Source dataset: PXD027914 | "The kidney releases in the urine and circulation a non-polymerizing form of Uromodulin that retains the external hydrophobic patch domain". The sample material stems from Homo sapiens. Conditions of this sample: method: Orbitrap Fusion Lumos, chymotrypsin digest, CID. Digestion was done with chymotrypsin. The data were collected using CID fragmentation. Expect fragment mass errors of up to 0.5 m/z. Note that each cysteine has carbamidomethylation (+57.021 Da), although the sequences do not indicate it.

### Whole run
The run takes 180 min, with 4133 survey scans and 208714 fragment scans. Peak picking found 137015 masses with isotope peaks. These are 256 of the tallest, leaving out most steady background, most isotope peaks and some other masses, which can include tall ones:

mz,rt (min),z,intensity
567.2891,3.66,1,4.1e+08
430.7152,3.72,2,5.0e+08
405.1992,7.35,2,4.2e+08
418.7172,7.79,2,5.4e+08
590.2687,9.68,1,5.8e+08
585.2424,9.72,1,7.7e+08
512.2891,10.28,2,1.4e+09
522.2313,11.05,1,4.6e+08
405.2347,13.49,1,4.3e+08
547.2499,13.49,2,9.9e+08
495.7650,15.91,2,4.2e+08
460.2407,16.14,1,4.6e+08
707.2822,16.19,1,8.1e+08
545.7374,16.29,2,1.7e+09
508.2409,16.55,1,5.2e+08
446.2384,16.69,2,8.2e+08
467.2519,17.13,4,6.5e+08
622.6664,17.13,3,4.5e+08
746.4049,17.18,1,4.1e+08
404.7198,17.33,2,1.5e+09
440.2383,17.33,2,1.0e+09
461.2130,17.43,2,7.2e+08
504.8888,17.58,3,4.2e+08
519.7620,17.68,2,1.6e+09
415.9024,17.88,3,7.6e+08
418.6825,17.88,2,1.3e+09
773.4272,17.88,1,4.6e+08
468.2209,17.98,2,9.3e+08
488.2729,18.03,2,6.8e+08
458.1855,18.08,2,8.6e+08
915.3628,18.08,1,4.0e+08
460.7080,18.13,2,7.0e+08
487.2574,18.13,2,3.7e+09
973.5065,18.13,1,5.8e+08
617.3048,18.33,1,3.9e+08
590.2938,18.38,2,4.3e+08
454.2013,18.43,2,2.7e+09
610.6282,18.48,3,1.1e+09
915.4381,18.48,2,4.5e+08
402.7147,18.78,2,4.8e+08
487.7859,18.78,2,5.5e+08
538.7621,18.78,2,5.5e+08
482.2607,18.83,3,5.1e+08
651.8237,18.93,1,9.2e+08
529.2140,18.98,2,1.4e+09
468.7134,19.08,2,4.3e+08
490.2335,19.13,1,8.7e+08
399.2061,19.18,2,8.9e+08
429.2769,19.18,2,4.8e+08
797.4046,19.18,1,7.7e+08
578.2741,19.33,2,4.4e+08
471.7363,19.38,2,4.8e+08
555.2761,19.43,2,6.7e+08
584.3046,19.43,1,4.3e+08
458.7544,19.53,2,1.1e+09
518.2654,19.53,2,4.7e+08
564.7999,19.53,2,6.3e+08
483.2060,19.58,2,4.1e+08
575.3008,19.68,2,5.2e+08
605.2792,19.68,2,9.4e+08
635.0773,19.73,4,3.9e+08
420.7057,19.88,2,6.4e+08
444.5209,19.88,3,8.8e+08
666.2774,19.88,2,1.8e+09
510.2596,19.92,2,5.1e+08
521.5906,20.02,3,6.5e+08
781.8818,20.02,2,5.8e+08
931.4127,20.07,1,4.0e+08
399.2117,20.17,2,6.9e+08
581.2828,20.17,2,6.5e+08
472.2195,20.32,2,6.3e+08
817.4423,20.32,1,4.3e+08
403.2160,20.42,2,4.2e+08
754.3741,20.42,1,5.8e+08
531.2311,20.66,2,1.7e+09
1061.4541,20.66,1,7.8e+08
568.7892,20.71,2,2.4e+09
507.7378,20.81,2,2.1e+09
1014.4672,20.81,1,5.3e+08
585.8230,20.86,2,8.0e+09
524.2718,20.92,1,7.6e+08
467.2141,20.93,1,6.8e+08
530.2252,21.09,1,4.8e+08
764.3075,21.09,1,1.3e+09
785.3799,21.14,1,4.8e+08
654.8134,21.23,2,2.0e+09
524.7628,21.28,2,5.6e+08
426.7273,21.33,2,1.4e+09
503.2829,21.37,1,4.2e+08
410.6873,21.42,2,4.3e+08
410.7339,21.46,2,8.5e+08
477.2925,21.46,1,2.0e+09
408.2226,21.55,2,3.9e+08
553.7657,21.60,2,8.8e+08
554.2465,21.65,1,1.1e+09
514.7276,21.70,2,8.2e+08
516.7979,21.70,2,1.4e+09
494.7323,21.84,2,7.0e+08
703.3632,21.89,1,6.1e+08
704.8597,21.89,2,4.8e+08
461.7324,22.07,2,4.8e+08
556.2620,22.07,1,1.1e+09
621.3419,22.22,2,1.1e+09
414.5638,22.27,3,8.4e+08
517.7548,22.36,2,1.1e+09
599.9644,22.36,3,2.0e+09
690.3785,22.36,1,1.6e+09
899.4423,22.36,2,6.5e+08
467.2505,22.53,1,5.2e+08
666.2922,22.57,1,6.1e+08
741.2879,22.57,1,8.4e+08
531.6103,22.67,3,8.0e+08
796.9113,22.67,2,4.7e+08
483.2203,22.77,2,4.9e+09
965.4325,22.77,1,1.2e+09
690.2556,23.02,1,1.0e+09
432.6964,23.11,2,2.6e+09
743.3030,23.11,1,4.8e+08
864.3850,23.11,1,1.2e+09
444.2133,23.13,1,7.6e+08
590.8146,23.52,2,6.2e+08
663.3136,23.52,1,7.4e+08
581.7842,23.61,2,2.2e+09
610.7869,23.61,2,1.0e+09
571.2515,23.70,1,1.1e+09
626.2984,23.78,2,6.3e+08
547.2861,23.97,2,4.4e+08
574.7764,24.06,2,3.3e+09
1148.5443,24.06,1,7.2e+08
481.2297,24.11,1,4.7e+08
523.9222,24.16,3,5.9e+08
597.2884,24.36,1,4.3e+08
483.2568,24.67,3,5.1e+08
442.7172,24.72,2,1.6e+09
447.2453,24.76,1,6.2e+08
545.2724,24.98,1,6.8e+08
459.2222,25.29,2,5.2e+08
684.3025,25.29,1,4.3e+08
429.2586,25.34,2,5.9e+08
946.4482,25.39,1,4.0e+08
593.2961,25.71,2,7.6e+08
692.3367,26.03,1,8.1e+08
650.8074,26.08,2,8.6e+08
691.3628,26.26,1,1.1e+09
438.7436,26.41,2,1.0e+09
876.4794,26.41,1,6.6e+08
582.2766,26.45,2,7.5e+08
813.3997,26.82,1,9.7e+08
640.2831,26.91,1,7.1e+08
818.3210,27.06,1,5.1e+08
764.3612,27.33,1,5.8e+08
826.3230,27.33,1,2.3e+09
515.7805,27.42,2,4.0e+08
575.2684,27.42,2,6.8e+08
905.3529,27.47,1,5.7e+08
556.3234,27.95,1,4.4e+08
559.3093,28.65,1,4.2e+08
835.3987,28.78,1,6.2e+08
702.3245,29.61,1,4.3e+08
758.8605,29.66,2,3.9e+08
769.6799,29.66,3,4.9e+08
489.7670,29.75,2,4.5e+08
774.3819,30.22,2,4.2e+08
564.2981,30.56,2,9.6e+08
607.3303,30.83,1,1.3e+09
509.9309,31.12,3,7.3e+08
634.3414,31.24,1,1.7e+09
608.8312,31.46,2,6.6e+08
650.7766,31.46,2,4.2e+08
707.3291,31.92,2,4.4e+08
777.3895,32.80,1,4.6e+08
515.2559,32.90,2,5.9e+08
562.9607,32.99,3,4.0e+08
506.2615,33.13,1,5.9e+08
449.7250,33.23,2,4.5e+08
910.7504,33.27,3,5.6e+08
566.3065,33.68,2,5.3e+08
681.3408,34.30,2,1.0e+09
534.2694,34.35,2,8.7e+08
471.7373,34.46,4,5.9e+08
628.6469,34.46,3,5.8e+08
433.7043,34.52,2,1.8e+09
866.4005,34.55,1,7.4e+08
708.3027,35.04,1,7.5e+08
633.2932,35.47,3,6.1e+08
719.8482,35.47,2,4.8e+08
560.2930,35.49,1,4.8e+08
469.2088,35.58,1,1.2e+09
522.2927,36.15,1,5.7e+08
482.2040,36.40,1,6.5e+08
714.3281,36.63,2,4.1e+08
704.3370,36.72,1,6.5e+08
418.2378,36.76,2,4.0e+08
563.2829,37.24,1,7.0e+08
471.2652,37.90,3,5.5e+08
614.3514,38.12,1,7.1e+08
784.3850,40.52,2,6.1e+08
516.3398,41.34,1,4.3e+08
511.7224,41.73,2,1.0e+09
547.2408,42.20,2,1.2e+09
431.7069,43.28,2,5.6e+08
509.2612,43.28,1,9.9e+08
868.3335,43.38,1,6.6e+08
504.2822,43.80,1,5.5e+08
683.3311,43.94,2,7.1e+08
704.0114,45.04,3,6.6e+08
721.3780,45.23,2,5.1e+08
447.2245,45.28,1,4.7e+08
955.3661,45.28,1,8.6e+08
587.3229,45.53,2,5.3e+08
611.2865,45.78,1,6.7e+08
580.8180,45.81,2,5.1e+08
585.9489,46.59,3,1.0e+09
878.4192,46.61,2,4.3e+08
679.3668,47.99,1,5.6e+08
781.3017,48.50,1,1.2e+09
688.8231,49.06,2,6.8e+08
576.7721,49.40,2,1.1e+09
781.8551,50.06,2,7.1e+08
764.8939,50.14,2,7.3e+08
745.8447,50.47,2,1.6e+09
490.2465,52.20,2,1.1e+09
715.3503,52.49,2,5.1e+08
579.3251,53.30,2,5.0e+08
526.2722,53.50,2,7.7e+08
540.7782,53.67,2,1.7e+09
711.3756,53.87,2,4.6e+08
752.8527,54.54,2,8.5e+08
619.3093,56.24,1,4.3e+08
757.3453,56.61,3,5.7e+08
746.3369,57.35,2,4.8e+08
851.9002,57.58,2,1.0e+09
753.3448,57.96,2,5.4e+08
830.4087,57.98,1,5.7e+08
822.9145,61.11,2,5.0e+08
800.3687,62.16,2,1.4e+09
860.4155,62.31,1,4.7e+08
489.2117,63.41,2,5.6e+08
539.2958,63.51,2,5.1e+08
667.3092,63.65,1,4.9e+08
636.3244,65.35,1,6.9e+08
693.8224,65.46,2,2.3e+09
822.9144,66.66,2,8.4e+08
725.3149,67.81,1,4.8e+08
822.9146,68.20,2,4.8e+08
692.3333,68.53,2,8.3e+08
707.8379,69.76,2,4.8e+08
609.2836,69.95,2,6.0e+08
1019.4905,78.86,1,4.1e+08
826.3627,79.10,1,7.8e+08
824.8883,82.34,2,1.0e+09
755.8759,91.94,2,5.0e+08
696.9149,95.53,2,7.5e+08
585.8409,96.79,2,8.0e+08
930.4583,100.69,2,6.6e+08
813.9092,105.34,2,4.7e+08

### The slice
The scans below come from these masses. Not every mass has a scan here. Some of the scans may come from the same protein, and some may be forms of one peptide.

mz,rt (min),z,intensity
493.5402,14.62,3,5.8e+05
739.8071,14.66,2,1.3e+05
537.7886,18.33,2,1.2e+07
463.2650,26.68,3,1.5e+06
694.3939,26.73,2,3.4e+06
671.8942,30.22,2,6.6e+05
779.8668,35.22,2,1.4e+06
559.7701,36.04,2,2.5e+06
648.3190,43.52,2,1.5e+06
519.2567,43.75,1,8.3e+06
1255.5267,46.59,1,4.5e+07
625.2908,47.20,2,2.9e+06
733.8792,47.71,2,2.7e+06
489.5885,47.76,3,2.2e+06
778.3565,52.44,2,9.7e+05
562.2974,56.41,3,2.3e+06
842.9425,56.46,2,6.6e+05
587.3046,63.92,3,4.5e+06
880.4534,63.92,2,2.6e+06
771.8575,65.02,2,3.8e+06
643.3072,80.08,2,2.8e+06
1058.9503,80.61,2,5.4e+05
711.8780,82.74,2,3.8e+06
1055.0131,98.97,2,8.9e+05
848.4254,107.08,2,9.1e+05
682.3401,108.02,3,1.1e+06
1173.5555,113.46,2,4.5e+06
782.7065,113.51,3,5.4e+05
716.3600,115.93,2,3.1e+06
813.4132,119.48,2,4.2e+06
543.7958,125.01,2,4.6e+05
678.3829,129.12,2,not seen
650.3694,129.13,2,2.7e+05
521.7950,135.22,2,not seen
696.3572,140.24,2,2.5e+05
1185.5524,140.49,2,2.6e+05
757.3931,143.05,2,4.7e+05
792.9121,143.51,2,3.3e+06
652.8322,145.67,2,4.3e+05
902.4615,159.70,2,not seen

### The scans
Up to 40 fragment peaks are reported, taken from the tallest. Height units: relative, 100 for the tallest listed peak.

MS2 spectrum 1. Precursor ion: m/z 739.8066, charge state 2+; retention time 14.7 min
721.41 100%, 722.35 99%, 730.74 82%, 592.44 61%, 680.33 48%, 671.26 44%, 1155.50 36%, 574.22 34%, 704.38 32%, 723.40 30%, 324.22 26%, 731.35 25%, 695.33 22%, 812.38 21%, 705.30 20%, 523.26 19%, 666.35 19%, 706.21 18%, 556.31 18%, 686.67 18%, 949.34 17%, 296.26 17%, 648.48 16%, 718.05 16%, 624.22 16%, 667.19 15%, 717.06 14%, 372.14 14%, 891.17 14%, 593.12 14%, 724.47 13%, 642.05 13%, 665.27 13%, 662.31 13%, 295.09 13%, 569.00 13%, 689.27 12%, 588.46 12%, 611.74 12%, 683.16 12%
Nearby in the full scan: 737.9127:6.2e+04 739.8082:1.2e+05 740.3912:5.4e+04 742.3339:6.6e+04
Peptide call: HWGSTNEHGSEHT 0.99
Assigned peaks:
ion	m/z
a2	296.26
b2	324.22
b11++	611.74
b6-H2O	665.27
b6-NH3	666.35
y12++	671.26
b12++	680.33
b6	683.16
precursor-H2O++	730.74
b7	812.38
b8	949.34
y11	1155.50

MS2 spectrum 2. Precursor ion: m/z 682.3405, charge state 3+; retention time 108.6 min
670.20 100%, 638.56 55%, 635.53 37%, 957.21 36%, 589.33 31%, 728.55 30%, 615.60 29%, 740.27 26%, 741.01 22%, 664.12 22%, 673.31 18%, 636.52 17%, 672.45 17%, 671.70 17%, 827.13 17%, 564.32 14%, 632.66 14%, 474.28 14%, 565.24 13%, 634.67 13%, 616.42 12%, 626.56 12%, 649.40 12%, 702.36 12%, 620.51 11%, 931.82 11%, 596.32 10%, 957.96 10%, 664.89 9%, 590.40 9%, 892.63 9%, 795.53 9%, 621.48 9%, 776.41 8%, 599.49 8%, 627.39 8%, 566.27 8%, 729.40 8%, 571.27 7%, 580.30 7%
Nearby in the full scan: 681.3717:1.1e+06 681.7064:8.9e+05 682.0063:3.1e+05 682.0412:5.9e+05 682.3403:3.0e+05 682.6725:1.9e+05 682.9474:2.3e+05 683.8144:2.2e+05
Peptide call: LQGTPVAQMTEDAIDGERL as its M+1 isotope 0.90
Assigned peaks:
ion	m/z
y4	474.28
y5-H2O	571.27
y5	589.33
y5 M+1	590.40
b6	596.32
b7-H2O	649.40
y6	702.36
b14++	728.55
b8	795.53
b18++	957.21

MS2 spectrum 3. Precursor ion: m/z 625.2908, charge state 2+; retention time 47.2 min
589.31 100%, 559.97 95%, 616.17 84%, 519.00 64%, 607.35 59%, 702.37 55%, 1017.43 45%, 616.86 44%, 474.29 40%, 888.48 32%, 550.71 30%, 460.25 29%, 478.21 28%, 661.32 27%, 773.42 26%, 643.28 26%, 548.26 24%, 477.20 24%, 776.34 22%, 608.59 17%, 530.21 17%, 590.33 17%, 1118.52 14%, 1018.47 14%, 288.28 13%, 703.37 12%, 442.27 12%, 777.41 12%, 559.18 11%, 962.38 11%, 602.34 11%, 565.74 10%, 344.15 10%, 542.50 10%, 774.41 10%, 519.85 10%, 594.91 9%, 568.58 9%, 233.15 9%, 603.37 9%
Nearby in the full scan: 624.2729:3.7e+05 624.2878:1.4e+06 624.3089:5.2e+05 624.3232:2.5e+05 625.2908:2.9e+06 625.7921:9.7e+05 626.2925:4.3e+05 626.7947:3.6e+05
Peptide call: MTEDAIDGERL 0.99
Assigned peaks:
ion	m/z
b2	233.15
y2	288.28
b3-H2O	344.15
y4	474.29
b4	477.20
b5-H2O	530.21
b5	548.26
y10++ or b10++	559.97
y5	589.31
y5 M+1	590.33
precursor-H2O++	616.17
b6-H2O	643.28
b6	661.32
y6	702.37
y6 M+1	703.37
y7	773.42
y7 M+1	774.41
b7	776.34
b7 M+1	777.41
y8	888.48
b9	962.38
y9	1017.43
y9 M+1	1018.47
y10 or b10	1118.52

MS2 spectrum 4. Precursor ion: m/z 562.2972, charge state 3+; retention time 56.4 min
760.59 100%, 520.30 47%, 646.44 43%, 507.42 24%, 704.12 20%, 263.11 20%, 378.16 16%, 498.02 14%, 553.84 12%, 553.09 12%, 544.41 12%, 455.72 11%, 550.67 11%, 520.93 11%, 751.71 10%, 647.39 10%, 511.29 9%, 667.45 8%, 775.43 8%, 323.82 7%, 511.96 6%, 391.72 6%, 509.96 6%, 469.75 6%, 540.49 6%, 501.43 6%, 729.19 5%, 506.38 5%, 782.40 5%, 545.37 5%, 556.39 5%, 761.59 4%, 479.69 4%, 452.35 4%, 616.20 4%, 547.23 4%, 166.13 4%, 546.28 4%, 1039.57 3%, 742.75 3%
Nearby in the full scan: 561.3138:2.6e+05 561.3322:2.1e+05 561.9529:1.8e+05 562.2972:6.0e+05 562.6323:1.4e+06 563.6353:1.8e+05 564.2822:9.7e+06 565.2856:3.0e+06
Peptide call: SIRGPGVDQEPRNLF 0.99
Assigned peaks:
ion	m/z
y1	166.13
y5++	323.82
b8++	391.72
y7++	452.35
b9++	455.72
b14+++	507.42
y8++	509.96
b5	511.29
b10++	520.30
precursor-H2O+++	556.39
y5	646.44
y5 M+1	647.39
b7	667.45
b13++	704.12
b14-H2O++	751.71
b14++	760.59
y6	775.43
b8	782.40
b10	1039.57

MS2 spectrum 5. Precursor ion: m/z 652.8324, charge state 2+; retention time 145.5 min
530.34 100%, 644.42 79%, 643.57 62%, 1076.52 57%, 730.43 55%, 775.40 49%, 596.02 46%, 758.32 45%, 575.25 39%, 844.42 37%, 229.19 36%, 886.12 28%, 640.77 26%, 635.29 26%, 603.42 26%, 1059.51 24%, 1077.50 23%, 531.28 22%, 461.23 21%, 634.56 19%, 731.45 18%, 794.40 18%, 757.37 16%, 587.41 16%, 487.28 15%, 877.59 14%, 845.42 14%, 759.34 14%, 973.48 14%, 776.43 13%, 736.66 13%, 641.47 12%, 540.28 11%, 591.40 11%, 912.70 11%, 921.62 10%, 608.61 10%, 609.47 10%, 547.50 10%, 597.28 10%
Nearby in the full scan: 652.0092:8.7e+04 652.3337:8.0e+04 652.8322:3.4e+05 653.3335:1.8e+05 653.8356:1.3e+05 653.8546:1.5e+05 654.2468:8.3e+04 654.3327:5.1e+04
Peptide call: SMLENSLGPFPL 0.99
Assigned peaks:
ion	m/z
y2	229.19
b4	461.23
y5	530.34
y5 M+1	531.28
b5	575.25
y7	730.43
y7 M+1	731.45
b7-H2O	757.37
b7-NH3	758.32
b7-NH3 M+1	759.34
b7	775.40
b7 M+1	776.43
y8	844.42
y8 M+1	845.42
y9	973.48
b10-NH3	1059.51
b10	1076.52
b10 M+1	1077.50

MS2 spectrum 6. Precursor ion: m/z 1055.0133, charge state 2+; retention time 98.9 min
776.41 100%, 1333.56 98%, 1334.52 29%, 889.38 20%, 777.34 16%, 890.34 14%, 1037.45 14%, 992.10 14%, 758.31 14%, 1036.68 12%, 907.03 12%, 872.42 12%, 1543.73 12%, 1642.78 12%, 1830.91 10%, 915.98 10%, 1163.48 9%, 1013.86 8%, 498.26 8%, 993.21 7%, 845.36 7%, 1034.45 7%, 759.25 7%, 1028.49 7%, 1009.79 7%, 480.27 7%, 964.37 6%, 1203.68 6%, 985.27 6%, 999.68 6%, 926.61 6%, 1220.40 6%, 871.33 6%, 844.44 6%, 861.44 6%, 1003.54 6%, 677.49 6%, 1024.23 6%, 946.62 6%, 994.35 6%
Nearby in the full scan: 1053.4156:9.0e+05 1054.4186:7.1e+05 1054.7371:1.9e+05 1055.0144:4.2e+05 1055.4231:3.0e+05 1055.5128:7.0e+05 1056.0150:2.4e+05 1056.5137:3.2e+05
Peptide call: SGSDMVEAERTGIPIVTSPY 0.99
Assigned peaks:
ion	m/z
y7	776.41
b8	777.34
y8-H2O	871.33
b17++ or y8-NH3	872.42
y8	889.38
y8 M+1	890.34
b18-H2O++	907.03
b18++	915.98
y9	946.62
b19++	964.37
a10	1034.45
b11	1163.48
y11	1203.68
b12	1220.40
b13	1333.56
b13 M+1	1334.52
b15	1543.73
b16	1642.78
b18	1830.91

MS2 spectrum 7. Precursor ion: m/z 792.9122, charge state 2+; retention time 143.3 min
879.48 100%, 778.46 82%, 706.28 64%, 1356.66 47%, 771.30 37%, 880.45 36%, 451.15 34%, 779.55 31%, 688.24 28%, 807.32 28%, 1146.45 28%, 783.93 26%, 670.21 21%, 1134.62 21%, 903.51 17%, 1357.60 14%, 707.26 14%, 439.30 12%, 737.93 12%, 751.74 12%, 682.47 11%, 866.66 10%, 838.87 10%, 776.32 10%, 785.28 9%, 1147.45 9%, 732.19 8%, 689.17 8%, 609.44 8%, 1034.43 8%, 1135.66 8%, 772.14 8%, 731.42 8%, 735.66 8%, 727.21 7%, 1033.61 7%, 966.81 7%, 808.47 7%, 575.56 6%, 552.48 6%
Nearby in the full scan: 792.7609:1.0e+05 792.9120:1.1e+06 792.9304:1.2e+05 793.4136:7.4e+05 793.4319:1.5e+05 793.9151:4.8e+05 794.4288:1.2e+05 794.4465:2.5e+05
Peptide call: ATTPDGYTPELPLPL 0.90
Assigned peaks:
ion	m/z
y4	439.30
y5	552.48
b7-H2O	688.24
b7-H2O M+1	689.17
b7	706.28
b7 M+1	707.26
y7	778.46
y7 M+1	779.55
precursor-H2O++	783.93
b8	807.32
b8 M+1	808.47
y8	879.48
y8 M+1	880.45
b10	1033.61
b11	1146.45
b11 M+1	1147.45
b13	1356.66
b13 M+1	1357.60

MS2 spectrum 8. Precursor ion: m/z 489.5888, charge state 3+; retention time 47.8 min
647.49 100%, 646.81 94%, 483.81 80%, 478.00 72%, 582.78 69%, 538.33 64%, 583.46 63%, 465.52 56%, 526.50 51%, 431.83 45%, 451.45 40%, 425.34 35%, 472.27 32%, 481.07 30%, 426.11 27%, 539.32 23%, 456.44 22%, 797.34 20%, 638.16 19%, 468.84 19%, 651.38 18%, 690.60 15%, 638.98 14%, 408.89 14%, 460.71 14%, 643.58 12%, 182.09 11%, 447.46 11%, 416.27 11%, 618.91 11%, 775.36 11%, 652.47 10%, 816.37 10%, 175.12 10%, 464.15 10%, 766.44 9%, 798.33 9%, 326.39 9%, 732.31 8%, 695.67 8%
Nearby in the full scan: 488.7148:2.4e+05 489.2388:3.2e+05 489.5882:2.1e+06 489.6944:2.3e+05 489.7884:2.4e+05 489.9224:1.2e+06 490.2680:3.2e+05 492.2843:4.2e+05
Peptide call: SSQLDRELIDKY 0.99
Assigned peaks:
ion	m/z
b2	175.12
y1	182.09
y5++	326.39
b7++	408.89
b4	416.27
y3	425.34
y10+++	431.83
b8-H2O++	456.44
b8++	465.52
y7++	468.84
precursor-H2O+++	483.81
y8++	526.50
y4	538.33
y4 M+1	539.32
y9++	582.78
b11++	643.58
y10++	646.81
y5	651.38
y11++	690.60
b7	816.37

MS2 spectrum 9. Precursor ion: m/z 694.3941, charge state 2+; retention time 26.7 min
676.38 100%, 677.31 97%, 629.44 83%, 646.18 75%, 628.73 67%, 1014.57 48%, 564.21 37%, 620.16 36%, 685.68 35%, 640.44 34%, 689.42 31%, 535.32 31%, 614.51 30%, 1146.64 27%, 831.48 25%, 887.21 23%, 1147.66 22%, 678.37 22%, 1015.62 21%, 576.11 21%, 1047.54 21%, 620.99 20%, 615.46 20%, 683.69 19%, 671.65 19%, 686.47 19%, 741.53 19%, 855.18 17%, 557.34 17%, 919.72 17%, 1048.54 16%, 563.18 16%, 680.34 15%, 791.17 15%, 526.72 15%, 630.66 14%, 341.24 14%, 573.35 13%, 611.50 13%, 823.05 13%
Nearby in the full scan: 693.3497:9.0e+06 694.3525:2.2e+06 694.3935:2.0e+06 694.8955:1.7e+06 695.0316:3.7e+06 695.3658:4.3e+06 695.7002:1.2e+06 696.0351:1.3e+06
Peptide call: KIVTDAKTNEGVL 0.90
Assigned peaks:
ion	m/z
b3	341.24
b5	557.34
b6-NH3	611.50
precursor-H2O++	685.68
y8	831.48
y10	1047.54
y10 M+1	1048.54
y11	1146.64
y11 M+1	1147.66

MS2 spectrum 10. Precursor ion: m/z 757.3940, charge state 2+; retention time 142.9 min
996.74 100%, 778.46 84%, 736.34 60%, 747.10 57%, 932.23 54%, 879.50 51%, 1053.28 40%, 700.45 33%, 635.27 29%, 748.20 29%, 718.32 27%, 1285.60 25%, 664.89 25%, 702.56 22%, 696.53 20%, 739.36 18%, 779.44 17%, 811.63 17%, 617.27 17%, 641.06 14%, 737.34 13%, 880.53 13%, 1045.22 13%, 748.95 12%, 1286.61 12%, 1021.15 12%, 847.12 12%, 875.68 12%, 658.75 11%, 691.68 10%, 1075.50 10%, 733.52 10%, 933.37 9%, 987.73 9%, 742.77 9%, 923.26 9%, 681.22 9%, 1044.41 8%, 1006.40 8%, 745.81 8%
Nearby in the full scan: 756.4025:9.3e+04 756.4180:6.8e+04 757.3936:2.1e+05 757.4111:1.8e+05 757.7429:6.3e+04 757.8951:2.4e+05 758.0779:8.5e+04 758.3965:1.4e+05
Against scan 7, the neutral mass is about 71.04 Da lighter. The peaks in common include scan 7's y7 and y8. Shifted by that mass: that scan's b7 to 635.27 (b6 here), b8 to 736.34 (b7 here), b11 to 1075.50 (b10 here), b13 to 1285.60 (b12 here).
Peptide call: TTPDGYTPELPLPL 0.90
Assigned peaks:
ion	m/z
b6-H2O	617.27
b6	635.27
b7-H2O	718.32
b7	736.34
b7 M+1	737.34
y7	778.46
y7 M+1	779.44
y8	879.50
y8 M+1	880.53
b10	1075.50
b12	1285.60
b12 M+1	1286.61

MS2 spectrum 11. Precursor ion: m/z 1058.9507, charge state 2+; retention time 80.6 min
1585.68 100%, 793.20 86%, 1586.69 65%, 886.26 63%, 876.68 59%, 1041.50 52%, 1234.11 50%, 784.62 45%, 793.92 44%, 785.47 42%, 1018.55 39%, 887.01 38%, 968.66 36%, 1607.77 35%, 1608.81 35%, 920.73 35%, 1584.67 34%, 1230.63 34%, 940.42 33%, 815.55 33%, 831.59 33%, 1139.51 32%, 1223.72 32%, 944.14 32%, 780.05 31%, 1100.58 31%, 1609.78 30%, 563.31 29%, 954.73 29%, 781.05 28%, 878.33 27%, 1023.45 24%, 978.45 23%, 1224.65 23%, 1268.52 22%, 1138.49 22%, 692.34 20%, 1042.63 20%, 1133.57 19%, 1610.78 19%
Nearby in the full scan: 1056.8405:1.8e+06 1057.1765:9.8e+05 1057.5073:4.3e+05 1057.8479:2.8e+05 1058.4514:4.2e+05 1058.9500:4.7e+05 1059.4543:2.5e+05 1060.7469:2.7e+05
Peptide call: MVDWPGYESCQAEGPRAY as its M+1 isotope 0.75 or MVDWPGYESCQ[Deamidated]AEGPRAY 0.10
The 1 Da shift has two readings: isotope or deamidation.
Assigned peaks (top candidate):
ion	m/z
y5	563.31
y6	692.34
y14++	793.20
y15++	886.26
b8	978.45
y10	1138.49
y14	1584.67

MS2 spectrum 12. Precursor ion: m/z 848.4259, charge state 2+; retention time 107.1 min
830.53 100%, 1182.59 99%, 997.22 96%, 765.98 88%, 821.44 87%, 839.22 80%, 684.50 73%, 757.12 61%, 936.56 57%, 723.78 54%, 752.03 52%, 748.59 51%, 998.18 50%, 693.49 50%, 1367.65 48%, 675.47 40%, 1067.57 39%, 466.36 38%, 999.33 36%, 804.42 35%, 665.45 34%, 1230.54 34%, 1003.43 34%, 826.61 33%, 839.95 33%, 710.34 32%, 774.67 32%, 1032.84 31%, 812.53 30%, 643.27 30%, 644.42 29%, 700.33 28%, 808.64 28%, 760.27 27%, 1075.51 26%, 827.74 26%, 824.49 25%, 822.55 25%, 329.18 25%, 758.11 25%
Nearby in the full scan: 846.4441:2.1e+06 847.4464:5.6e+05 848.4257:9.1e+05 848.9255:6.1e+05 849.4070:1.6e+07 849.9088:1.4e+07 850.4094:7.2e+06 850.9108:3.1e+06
Peptide call: [Gln->pyro-Glu]-QLKIKVQDMDGQYF 0.99
Assigned peaks:
ion	m/z
y2	329.18
b4	466.36
a6	665.45
b6-H2O	675.47
b12++	684.50
b6	693.49
y6	760.27
b13++	765.98
b7	821.44
b7 M+1	822.55
precursor-H2O++	839.22
b8	936.56
y8	1003.43
b9	1067.57
b10	1182.59
y10	1230.54
b12	1367.65

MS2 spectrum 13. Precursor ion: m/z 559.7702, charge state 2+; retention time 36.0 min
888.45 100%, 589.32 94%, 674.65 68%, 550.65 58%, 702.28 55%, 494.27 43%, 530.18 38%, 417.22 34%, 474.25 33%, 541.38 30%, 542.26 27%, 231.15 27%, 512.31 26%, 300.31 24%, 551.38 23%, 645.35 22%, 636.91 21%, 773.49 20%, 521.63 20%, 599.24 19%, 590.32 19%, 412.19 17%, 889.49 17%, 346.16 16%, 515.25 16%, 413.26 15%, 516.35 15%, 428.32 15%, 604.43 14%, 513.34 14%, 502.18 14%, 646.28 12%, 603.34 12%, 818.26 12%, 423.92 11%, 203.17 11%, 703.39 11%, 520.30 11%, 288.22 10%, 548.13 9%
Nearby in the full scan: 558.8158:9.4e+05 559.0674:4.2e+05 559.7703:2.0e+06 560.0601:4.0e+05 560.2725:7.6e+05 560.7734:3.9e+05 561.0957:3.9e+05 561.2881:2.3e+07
Compared with scan 3, this peptide measures about 131.04 Da lighter. Shared peaks include that scan's y2, y4, y5, y7 and y8. Shifted by that mass: that scan's b4 to 346.16 (b3 here), b6 to 530.18 (b5 here), b7 to 645.35 (b6 here).
Peptide call: TEDAIDGERL 0.90 or TEDAVDAERL 0.10
More than one sequence is compatible with the scan.
Assigned peaks (top candidate):
ion	m/z
a2	203.17
b2	231.15
y2	288.22
b3	346.16
y3 or b4	417.22
y4	474.25
b9++	494.27
b5-H2O	512.31
b5	530.18
precursor-H2O++	550.65
y5	589.32
y5 M+1	590.32
b6	645.35
b6 M+1	646.28
b7 or y6	702.28
y7	773.49
y8	888.45
y8 M+1	889.49

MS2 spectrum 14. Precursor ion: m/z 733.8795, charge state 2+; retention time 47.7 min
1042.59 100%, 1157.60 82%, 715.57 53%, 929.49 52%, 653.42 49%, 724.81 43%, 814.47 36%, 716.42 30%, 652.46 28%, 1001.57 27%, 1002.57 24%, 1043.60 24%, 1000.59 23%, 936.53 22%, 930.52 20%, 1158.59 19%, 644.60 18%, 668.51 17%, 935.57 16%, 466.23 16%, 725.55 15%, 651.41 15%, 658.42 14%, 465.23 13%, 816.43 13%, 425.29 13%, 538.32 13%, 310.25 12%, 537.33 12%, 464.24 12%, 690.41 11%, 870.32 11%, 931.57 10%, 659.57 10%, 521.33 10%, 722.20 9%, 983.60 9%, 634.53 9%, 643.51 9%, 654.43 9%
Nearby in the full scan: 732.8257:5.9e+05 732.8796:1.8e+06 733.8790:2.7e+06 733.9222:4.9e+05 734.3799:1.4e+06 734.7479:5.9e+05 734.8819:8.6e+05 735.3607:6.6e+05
The same neutral mass as scan 8, in a different charge state and at about the same time. Recurring here: scan 8's b7, b8++, b11++, y3, y4, y5 and y11++.
Peptide call: SSQLDRELIDKY 0.99
Assigned peaks:
ion	m/z
y2	310.25
y3	425.29
b8++	465.23
y4-NH3	521.33
y4	538.32
b11++	643.51
y5	651.41
y11++	690.41
precursor-H2O++	724.81
b7	816.43
b8	929.49
b8 M+1	930.52
y7	936.53
b9	1042.59
b9 M+1	1043.60
b10	1157.60
b10 M+1	1158.59

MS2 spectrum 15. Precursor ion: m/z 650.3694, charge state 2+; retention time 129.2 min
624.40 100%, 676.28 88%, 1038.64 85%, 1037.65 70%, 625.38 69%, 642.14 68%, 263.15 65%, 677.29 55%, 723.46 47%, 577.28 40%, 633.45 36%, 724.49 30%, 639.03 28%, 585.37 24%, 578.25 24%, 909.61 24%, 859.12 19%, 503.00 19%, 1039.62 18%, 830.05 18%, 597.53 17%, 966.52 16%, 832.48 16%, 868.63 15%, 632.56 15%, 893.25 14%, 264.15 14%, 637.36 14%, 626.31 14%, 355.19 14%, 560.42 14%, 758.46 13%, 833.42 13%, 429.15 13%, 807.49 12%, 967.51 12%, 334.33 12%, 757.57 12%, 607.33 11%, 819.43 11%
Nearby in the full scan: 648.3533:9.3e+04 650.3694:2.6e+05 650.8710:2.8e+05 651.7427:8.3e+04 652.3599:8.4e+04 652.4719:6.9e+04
Peptide call: ILQIGVVNEAPF 0.99
Assigned peaks:
ion	m/z
y2	263.15
b3	355.19
y5	577.28
b6-NH3	607.33
b6	624.40
y6	676.28
b7	723.46
b8-H2O	819.43
y8	832.48
b9	966.52
b9 M+1	967.51
b10	1037.65

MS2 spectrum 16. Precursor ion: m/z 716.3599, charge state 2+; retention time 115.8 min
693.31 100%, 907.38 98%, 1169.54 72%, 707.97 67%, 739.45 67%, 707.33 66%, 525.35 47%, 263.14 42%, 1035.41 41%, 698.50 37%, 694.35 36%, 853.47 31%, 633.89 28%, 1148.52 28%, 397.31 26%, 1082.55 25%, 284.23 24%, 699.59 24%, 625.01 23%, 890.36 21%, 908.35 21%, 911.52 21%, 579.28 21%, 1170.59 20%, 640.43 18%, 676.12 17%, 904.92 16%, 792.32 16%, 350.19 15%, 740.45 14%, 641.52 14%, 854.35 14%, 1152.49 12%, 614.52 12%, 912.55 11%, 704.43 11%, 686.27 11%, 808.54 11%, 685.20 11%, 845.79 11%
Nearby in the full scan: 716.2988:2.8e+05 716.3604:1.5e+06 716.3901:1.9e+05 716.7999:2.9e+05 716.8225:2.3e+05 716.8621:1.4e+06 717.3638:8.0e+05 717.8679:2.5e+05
Peptide call: GIILQDVNDNSPF 0.99
Assigned peaks:
ion	m/z
y2	263.14
b3	284.23
y3	350.19
b4	397.31
b5	525.35
y5	579.28
b6	640.43
y6	693.31
y6 M+1	694.35
precursor-H2O++	707.33
b7	739.45
b7 M+1	740.45
y7	792.32
b8	853.47
b8 M+1	854.35
y8-NH3	890.36
y8	907.38
y8 M+1	908.35
y9	1035.41
b10	1082.55
y10	1148.52
b11-NH3	1152.49
b11	1169.54
b11 M+1	1170.59

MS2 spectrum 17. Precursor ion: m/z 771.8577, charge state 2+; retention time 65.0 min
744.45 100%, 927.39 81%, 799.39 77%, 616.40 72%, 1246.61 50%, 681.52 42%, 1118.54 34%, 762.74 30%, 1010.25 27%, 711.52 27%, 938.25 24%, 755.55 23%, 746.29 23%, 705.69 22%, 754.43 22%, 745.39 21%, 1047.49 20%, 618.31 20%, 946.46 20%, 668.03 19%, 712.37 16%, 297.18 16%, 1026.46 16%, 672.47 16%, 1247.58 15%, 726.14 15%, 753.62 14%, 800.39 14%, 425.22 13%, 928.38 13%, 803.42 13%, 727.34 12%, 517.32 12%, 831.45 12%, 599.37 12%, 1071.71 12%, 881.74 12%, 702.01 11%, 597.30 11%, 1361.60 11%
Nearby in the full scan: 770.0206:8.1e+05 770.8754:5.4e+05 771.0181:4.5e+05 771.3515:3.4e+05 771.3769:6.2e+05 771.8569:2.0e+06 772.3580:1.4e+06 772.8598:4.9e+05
Peptide call: FLQQVQSDTAQN[Deamidated]Y 0.95
Assigned peaks:
ion	m/z
y2	297.18
y3	425.22
b4	517.32
y5	597.30
b5-NH3	599.37
b5	616.40
b6	744.45
b6 M+1	745.39
precursor-H2O++	762.74
y7	799.39
y7 M+1	800.39
a7	803.42
b7	831.45
y8	927.39
y8 M+1	928.38
b8	946.46
y9	1026.46
b9	1047.49
b10	1118.54
b11	1246.61
b11 M+1	1247.58
b12	1361.60

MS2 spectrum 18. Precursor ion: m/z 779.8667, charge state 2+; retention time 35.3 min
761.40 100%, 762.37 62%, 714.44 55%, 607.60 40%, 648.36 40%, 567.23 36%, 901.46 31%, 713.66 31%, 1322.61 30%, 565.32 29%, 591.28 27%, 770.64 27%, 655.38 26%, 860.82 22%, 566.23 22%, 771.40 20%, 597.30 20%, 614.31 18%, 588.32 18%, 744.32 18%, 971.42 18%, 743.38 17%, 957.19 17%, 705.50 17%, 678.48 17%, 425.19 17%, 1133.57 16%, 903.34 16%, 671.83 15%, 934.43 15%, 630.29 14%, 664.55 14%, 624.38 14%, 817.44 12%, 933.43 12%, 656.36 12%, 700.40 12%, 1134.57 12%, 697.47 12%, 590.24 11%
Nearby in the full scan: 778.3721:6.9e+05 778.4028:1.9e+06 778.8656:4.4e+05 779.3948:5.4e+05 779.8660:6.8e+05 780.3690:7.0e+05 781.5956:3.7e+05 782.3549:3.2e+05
Peptide call: HVNFEDNDNRSVL 0.90
Assigned peaks:
ion	m/z
y5	588.32
b12++	714.44
y7	817.44
b8	971.42
y11	1322.61

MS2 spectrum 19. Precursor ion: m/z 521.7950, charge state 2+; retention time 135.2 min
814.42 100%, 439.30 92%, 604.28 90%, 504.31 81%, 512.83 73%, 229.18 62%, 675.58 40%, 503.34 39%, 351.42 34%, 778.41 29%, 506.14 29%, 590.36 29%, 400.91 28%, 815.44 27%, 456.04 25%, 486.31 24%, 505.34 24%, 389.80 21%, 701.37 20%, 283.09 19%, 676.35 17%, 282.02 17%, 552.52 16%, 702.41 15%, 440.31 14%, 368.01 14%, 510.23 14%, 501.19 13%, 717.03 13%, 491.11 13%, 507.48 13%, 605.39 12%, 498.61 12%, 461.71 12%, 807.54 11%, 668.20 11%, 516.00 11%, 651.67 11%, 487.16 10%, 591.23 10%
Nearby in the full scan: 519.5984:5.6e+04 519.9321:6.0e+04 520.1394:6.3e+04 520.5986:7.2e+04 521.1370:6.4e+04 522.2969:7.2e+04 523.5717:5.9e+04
Compared with scan 10, the neutral mass is about 471.20 Da lighter. Recurring here: scan 10's y7. Shifted by that mass: scan 10's b10 to 604.28 (b5 here), b12 to 814.42 (b7 here).
Peptide call: YTPELPLPL 0.99
Assigned peaks:
ion	m/z
y2	229.18
y4	439.30
y4 M+1	440.31
b4	491.11
precursor-H2O++	512.83
y5	552.52
b5	604.28
b5 M+1	605.39
b6	701.37
y7	778.41
b7	814.42
b7 M+1	815.44

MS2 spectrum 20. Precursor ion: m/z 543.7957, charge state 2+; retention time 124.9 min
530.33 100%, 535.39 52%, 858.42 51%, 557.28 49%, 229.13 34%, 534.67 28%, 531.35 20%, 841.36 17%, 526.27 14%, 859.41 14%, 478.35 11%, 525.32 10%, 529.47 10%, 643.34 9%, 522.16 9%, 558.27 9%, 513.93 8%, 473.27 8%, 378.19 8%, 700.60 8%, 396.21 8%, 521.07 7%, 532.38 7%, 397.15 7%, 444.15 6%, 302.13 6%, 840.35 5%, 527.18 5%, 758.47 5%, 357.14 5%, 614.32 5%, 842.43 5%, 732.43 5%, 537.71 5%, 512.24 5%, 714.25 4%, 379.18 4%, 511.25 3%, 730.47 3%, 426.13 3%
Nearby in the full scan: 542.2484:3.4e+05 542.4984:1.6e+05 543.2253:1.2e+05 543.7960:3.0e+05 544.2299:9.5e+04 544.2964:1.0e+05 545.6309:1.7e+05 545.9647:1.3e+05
Relative to scan 5, this peptide measures about 218.07 Da lighter. Recurring here: scan 5's y2, y5 and y7. Shifted by that mass: scan 5's b5 to 357.14 (b3 here), b7 to 557.28 (b5 here), b10 to 858.42 (b8 here).
Peptide call: LENSLGPFPL 0.99
Assigned peaks:
ion	m/z
y2	229.13
b3	357.14
b4-H2O	426.13
b4	444.15
y4	473.27
y5-H2O	512.24
y5	530.33
y5 M+1	531.35
precursor-H2O++	534.67
b5	557.28
b5 M+1	558.27
b6	614.32
y6	643.34
y7	730.47
b8-H2O	840.35
b8-NH3	841.36
b8-NH3 M+1	842.43
b8	858.42
b8 M+1	859.41

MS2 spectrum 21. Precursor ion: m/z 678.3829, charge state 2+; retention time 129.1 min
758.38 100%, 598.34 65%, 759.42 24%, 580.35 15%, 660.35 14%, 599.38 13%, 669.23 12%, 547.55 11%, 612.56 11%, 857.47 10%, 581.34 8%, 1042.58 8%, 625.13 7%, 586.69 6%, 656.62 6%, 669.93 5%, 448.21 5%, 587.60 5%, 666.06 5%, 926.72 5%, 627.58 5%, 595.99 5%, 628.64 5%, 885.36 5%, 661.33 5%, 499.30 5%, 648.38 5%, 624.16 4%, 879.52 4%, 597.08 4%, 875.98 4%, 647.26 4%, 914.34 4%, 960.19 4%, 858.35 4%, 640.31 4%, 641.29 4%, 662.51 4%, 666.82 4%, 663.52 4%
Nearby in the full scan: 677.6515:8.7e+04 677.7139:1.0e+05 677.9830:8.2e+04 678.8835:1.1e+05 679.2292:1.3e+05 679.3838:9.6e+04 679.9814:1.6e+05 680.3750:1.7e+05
Peptide call: SIIGQVPPSPTLF 0.90
Assigned peaks:
ion	m/z
b5	499.30
b6-H2O	580.35
b6	598.34
b6 M+1	599.38
precursor-H2O++	669.23
y7	758.38
y7 M+1	759.42
y8	857.47
y8 M+1	858.35
b9	879.52
y10	1042.58

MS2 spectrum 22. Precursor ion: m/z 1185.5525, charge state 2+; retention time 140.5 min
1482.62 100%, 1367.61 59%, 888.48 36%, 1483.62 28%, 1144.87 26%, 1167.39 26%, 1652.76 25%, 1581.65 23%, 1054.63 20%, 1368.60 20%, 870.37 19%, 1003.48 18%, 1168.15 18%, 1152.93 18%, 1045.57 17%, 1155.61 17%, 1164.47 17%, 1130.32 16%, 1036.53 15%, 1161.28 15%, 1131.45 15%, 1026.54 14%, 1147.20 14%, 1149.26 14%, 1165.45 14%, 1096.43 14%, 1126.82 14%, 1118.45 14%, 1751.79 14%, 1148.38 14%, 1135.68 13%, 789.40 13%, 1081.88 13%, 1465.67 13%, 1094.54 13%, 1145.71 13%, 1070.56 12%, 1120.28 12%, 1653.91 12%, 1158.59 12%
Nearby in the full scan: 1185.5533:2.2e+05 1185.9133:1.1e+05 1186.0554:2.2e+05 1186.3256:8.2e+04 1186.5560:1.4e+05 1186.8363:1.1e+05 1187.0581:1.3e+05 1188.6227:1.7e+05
Peptide call: MSSAEIVAVDPDEPIHGPPFDF 0.90
Assigned peaks:
ion	m/z
b8	789.40
b9-H2O	870.37
b9	888.48
b10	1003.48
y9	1026.54
b20++	1045.57
y21++	1120.28
y10	1155.61
y12	1367.61
y12 M+1	1368.60
y13	1482.62
y13 M+1	1483.62
y14	1581.65
y15	1652.76
y15 M+1	1653.91
y16	1751.79

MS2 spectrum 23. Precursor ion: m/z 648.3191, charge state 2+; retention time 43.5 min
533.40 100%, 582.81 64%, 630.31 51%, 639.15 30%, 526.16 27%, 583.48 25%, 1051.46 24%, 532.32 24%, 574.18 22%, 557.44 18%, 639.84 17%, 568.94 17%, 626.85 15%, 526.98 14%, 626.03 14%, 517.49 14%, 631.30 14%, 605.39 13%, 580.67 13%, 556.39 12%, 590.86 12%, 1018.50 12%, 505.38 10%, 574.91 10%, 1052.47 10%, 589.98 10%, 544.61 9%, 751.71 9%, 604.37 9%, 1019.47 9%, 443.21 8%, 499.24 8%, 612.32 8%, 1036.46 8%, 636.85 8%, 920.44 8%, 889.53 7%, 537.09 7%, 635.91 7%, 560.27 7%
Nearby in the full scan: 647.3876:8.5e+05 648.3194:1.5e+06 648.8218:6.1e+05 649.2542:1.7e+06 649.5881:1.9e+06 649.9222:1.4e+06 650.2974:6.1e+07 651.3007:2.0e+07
Peptide call: NYEEKQQMIL 0.99
Assigned peaks:
ion	m/z
b9++	582.81
precursor-H2O++	639.15
y7	889.53
b7	920.44
y8	1018.50
y8 M+1	1019.47
b8	1051.46
b8 M+1	1052.47

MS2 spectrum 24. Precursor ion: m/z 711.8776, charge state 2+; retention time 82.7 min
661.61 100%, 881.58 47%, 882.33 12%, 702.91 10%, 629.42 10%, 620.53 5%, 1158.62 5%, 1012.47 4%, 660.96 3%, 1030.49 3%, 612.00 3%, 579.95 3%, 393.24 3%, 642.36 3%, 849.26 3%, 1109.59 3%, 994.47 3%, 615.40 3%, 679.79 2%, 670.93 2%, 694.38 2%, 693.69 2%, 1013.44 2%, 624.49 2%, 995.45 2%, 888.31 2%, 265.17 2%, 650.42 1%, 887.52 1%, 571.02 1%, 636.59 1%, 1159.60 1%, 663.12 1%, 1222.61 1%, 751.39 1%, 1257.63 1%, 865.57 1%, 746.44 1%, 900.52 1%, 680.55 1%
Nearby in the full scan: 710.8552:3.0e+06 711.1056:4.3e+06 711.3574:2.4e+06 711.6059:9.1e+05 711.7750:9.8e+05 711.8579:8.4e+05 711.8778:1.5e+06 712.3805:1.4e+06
Peptide call: VTIDENTGSIKVF 0.99
Assigned peaks:
ion	m/z
y2	265.17
y3	393.24
b11++	579.95
y11++	612.00
b12++	629.42
precursor-H2O++	702.91
y9	994.47
y9 M+1	995.45
b10-H2O	1012.47
b10	1030.49
y10	1109.59
b11	1158.62
b11 M+1	1159.60
b12	1257.63

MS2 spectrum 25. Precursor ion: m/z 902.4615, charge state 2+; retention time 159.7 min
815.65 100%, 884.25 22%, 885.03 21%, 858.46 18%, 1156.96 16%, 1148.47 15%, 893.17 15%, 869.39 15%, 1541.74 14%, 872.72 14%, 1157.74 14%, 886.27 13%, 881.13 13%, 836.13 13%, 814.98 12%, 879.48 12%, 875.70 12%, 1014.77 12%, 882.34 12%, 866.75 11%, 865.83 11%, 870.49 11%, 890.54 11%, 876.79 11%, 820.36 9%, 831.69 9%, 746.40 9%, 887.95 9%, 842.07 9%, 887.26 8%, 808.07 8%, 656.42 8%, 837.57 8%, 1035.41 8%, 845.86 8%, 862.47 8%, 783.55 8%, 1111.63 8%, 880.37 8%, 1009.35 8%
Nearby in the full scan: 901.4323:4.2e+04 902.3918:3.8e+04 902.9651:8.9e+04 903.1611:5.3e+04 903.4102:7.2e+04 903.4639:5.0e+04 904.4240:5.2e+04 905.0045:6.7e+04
Relative to scan 16, the neutral mass is about 372.20 Da heavier. The peaks in common include scan 16's y9 and y10. Shifted by that mass: that scan's b3 to 656.42 (b7 here), b7 to 1111.63 (b11 here), b11 to 1541.74 (b15 here).
Peptide call: TGTLGIILQDVNDNSPF 0.90
Assigned peaks:
ion	m/z
b7	656.42
b9-H2O	879.48
y9	1035.41
b11	1111.63
y10	1148.47
b15	1541.74

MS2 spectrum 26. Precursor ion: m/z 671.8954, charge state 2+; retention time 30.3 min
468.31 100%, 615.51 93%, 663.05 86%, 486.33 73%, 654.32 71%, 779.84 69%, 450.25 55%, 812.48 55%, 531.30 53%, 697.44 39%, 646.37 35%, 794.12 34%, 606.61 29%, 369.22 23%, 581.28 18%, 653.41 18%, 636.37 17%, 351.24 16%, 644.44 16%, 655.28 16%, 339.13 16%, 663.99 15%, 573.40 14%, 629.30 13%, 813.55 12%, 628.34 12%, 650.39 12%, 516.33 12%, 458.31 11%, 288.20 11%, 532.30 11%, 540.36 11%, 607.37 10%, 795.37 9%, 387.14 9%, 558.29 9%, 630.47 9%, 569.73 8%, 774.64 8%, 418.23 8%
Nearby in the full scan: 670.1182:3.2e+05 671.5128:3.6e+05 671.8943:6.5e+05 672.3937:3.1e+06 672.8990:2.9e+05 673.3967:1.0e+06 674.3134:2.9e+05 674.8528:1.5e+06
Peptide call: RLKAIN[Deamidated]DTAARL 0.80
Assigned peaks:
ion	m/z
y2	288.20
y5	531.30
y5 M+1	532.30
y6-H2O	628.34
y6-NH3	629.30
y6	646.37
precursor-H2O++	663.05
b6	697.44
b7-NH3	795.37
b7	812.48
b7 M+1	813.55

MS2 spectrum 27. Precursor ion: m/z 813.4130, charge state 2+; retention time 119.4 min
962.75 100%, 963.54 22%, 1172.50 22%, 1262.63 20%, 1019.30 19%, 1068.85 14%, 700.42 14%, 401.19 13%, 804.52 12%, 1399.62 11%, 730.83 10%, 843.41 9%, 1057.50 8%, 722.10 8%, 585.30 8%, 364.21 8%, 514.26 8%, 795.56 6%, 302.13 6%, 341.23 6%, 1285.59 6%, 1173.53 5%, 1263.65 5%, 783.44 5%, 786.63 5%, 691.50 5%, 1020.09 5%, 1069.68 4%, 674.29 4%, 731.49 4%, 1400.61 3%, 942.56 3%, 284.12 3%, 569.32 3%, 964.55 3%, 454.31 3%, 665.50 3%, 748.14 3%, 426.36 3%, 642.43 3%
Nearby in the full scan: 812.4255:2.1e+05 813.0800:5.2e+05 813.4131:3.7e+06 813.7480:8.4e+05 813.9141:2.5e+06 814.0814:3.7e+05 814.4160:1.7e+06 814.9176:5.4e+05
Peptide call: IINIDDVNDHLPTF 0.99
Assigned peaks:
ion	m/z
b3	341.23
y3	364.21
a4	426.36
b4	454.31
b5	569.32
y12-H2O++	691.50
y12++	700.42
b13++	730.83
b7	783.44
precursor-H2O++	804.52
y7	843.41
y8	942.56
y9	1057.50
y10	1172.50
y10 M+1	1173.53
b11	1262.63
b11 M+1	1263.65
y11	1285.59
y12	1399.62
y12 M+1	1400.61

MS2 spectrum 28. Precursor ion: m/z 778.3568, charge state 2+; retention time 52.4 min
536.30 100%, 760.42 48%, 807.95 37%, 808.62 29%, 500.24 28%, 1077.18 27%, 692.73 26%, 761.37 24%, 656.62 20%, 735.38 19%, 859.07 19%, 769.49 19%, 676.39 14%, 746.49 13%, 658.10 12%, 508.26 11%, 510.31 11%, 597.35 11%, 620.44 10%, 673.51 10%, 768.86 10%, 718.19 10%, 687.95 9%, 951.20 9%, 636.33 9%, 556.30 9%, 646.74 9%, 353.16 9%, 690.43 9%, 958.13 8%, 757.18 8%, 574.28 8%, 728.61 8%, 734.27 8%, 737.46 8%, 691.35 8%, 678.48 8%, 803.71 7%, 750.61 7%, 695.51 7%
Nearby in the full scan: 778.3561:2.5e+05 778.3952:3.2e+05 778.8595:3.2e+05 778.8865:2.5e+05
Peptide call: SLESSTSEVQRM[Oxidation]W 0.99
Assigned peaks:
ion	m/z
y3	508.26
y4	636.33
b12++	676.39
y11++	678.48
y5	735.38
precursor-H2O++	769.49

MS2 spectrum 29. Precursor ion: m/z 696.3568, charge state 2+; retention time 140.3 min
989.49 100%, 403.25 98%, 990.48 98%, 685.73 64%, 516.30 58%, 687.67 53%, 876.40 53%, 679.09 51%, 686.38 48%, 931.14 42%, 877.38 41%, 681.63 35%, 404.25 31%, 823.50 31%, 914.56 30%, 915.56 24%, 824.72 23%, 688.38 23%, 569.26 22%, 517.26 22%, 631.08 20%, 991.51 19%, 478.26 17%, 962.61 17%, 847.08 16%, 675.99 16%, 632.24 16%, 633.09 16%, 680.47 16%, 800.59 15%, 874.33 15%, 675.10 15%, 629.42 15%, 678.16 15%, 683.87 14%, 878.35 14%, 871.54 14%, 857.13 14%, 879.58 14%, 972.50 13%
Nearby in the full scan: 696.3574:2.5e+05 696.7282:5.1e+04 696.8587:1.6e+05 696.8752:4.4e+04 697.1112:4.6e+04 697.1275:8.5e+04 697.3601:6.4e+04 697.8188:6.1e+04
Peptide call: TNFDPSTLLPSSL 0.90
Assigned peaks:
ion	m/z
y4	403.25
y4 M+1	404.25
b4	478.26
y5	516.30
y5 M+1	517.26
y6	629.42
precursor-H2O++	687.67
b8	876.40
y9	914.56
b9-NH3	972.50
b9	989.49

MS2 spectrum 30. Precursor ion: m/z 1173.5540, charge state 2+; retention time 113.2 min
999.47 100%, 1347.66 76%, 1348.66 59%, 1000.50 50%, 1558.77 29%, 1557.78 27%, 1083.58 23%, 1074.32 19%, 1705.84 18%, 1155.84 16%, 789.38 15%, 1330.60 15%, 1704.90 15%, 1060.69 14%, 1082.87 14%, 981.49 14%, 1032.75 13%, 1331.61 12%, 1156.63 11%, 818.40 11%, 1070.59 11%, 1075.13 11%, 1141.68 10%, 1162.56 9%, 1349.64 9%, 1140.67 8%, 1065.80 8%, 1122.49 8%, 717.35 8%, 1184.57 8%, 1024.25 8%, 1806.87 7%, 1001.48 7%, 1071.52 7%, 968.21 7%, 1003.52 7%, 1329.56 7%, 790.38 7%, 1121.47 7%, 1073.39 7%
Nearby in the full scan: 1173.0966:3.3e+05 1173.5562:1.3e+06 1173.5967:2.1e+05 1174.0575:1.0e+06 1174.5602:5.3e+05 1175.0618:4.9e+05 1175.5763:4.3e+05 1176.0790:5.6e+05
Peptide call: IIKIEDENDNYPIFTEETY 0.99
Assigned peaks:
ion	m/z
y6	789.38
y6 M+1	790.38
b16++	968.21
y8-H2O	981.49
y8	999.47
y8 M+1	1000.50
b17++	1032.75
y17++	1060.69
b9	1070.59
b9 M+1	1071.52
y9	1162.56
b10	1184.57
b11-H2O	1329.56
b11-NH3	1330.60
b11-NH3 M+1	1331.61
b11	1347.66
b11 M+1	1348.66
b13	1557.78
b13 M+1	1558.77
b14	1704.90
b14 M+1	1705.84

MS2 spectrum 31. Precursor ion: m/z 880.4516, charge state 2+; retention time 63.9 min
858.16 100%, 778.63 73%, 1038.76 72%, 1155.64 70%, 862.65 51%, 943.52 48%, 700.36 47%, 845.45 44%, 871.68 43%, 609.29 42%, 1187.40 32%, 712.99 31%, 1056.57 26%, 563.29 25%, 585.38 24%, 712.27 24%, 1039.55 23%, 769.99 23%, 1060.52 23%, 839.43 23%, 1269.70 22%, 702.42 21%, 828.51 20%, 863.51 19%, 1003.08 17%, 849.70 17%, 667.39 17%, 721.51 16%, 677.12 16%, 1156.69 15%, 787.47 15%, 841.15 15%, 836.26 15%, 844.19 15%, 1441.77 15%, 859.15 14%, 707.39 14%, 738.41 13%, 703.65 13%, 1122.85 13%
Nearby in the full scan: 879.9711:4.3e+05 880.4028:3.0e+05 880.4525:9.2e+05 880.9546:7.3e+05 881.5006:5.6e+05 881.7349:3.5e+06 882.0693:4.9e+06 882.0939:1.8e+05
Peptide call: RVTVEDKDLVNTANW 0.99
Assigned peaks:
ion	m/z
b5	585.38
b6	700.36
y12++	702.42
b13++	721.51
b14++	778.63
b7	828.51
precursor-H2O++	871.68
b8	943.52
b9	1056.57
y9	1060.52
b10	1155.64
b10 M+1	1156.69
b11	1269.70
b13	1441.77

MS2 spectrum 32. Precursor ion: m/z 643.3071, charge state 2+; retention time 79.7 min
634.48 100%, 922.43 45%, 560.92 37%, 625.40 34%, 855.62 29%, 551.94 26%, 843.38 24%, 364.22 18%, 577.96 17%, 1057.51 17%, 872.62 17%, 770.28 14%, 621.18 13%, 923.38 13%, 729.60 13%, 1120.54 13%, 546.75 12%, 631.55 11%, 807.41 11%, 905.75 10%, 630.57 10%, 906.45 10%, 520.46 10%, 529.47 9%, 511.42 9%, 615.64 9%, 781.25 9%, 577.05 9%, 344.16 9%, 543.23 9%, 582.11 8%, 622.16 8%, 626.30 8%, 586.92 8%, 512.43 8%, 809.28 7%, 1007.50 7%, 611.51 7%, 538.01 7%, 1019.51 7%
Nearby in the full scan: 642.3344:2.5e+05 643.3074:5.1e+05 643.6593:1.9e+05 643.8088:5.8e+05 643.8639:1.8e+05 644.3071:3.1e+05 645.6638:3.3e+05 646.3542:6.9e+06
Compared with scan 27, the neutral mass is about 340.21 Da lighter. Shared peaks include that scan's y3, y7 and y9. Shifted by that mass, divided by the ion's charge: that scan's b11 to 922.43 (b8 here), b13++ to 560.92 (b10++ here).
Peptide call: IDDVNDHLPTF 0.99
Assigned peaks:
ion	m/z
b3	344.16
y3	364.22
y9++	529.47
b10++	560.92
y10-H2O++	577.96
y10++	586.92
precursor-H2O++	634.48
b7	809.28
y7	843.38
b8	922.43
b8 M+1	923.38
b9	1019.51
y9	1057.51
b10	1120.54

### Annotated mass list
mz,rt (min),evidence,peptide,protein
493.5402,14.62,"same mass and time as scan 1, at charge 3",HWGSTNEHGSEHT,CA1
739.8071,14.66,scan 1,HWGSTNEHGSEHT,CA1
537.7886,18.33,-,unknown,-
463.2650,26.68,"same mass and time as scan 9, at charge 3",KIVTDAKTNEGVL,DSC2
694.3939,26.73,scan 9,KIVTDAKTNEGVL,DSC2
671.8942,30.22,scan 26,RLKAIN[Deamidated]DTAARL (uncertain),"DSC2, if the peptide is right"
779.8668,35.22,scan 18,HVNFEDNDNRSVL,CA1
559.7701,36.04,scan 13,TEDAIDGERL,"C3 of Bos taurus, a contaminant"
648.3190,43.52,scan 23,NYEEKQQMIL,DSC2
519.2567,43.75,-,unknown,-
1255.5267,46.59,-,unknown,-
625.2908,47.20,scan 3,MTEDAIDGERL,"C3 of Bos taurus, a contaminant"
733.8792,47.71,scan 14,SSQLDRELIDKY,DSC2
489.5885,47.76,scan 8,SSQLDRELIDKY,DSC2
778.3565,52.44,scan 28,SLESSTSEVQRM[Oxidation]W,DSC2
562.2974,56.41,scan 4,SIRGPGVDQEPRNLF,DSC2
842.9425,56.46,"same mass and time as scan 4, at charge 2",SIRGPGVDQEPRNLF,DSC2
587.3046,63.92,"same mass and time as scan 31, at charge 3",RVTVEDKDLVNTANW,DSC2
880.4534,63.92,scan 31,RVTVEDKDLVNTANW,DSC2
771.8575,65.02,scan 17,FLQQVQSDTAQN[Deamidated]Y,DSC2
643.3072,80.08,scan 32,IDDVNDHLPTF,DSC2
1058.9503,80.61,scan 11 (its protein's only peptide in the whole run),MVDWPGYESCQAEGPRAY as its M+1 isotope (uncertain),EFNA4 (rests on one peptide)
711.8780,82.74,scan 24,VTIDENTGSIKVF,DSC2
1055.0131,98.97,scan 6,SGSDMVEAERTGIPIVTSPY,"C3 of Bos taurus, a contaminant"
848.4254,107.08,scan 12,[Gln->pyro-Glu]-QLKIKVQDMDGQYF,DSC2
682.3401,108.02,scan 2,LQGTPVAQMTEDAIDGERL as its M+1 isotope,"C3 of Bos taurus, a contaminant"
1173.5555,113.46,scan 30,IIKIEDENDNYPIFTEETY,DSC2
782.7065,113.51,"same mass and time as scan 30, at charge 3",IIKIEDENDNYPIFTEETY,DSC2
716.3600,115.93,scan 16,GIILQDVNDNSPF,DSC2
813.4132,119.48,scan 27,IINIDDVNDHLPTF,DSC2
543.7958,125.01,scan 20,LENSLGPFPL,DSC2
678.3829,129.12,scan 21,SIIGQVPPSPTLF,DSC2
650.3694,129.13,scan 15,ILQIGVVNEAPF,DSC2
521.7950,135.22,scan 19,YTPELPLPL,DSC2
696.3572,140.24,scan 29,TNFDPSTLLPSSL,CA1
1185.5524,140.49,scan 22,MSSAEIVAVDPDEPIHGPPFDF,DSC2
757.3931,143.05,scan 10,TTPDGYTPELPLPL,DSC2
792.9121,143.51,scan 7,ATTPDGYTPELPLPL,DSC2
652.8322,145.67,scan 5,SMLENSLGPFPL,DSC2
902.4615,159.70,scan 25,TGTLGIILQDVNDNSPF,DSC2

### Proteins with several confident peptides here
- Scans 1, 18 and 29: 3 peptides of Carbonic anhydrase 1 (CA1, P00915). These scans cover residues 68-80, 97-109 and 178-190 of its 261 residues.
- Scans 2, 3, 6 and 13: 4 peptides of Complement C3 (C3, Q2UVX4, Bos taurus), a common contaminant. These scans cover residues 333-352 and 981-999 of its 1661 residues.
- Scans 4, 5, 7, 8, 9, 10, 12, 14, 15, 16, 17, 19, 20, 21, 22, 23, 24, 25, 27, 28, 30, 31 and 32: 22 peptides of Desmocollin-2 (DSC2, Q02487). These scans cover residues 143-167, 172-186, 215-248, 283-295, 308-333, 342-355, 375-389, 405-417, 424-443, 518-530, 560-576 and 589-623 of its 901 residues. Scan 26 may belong here too.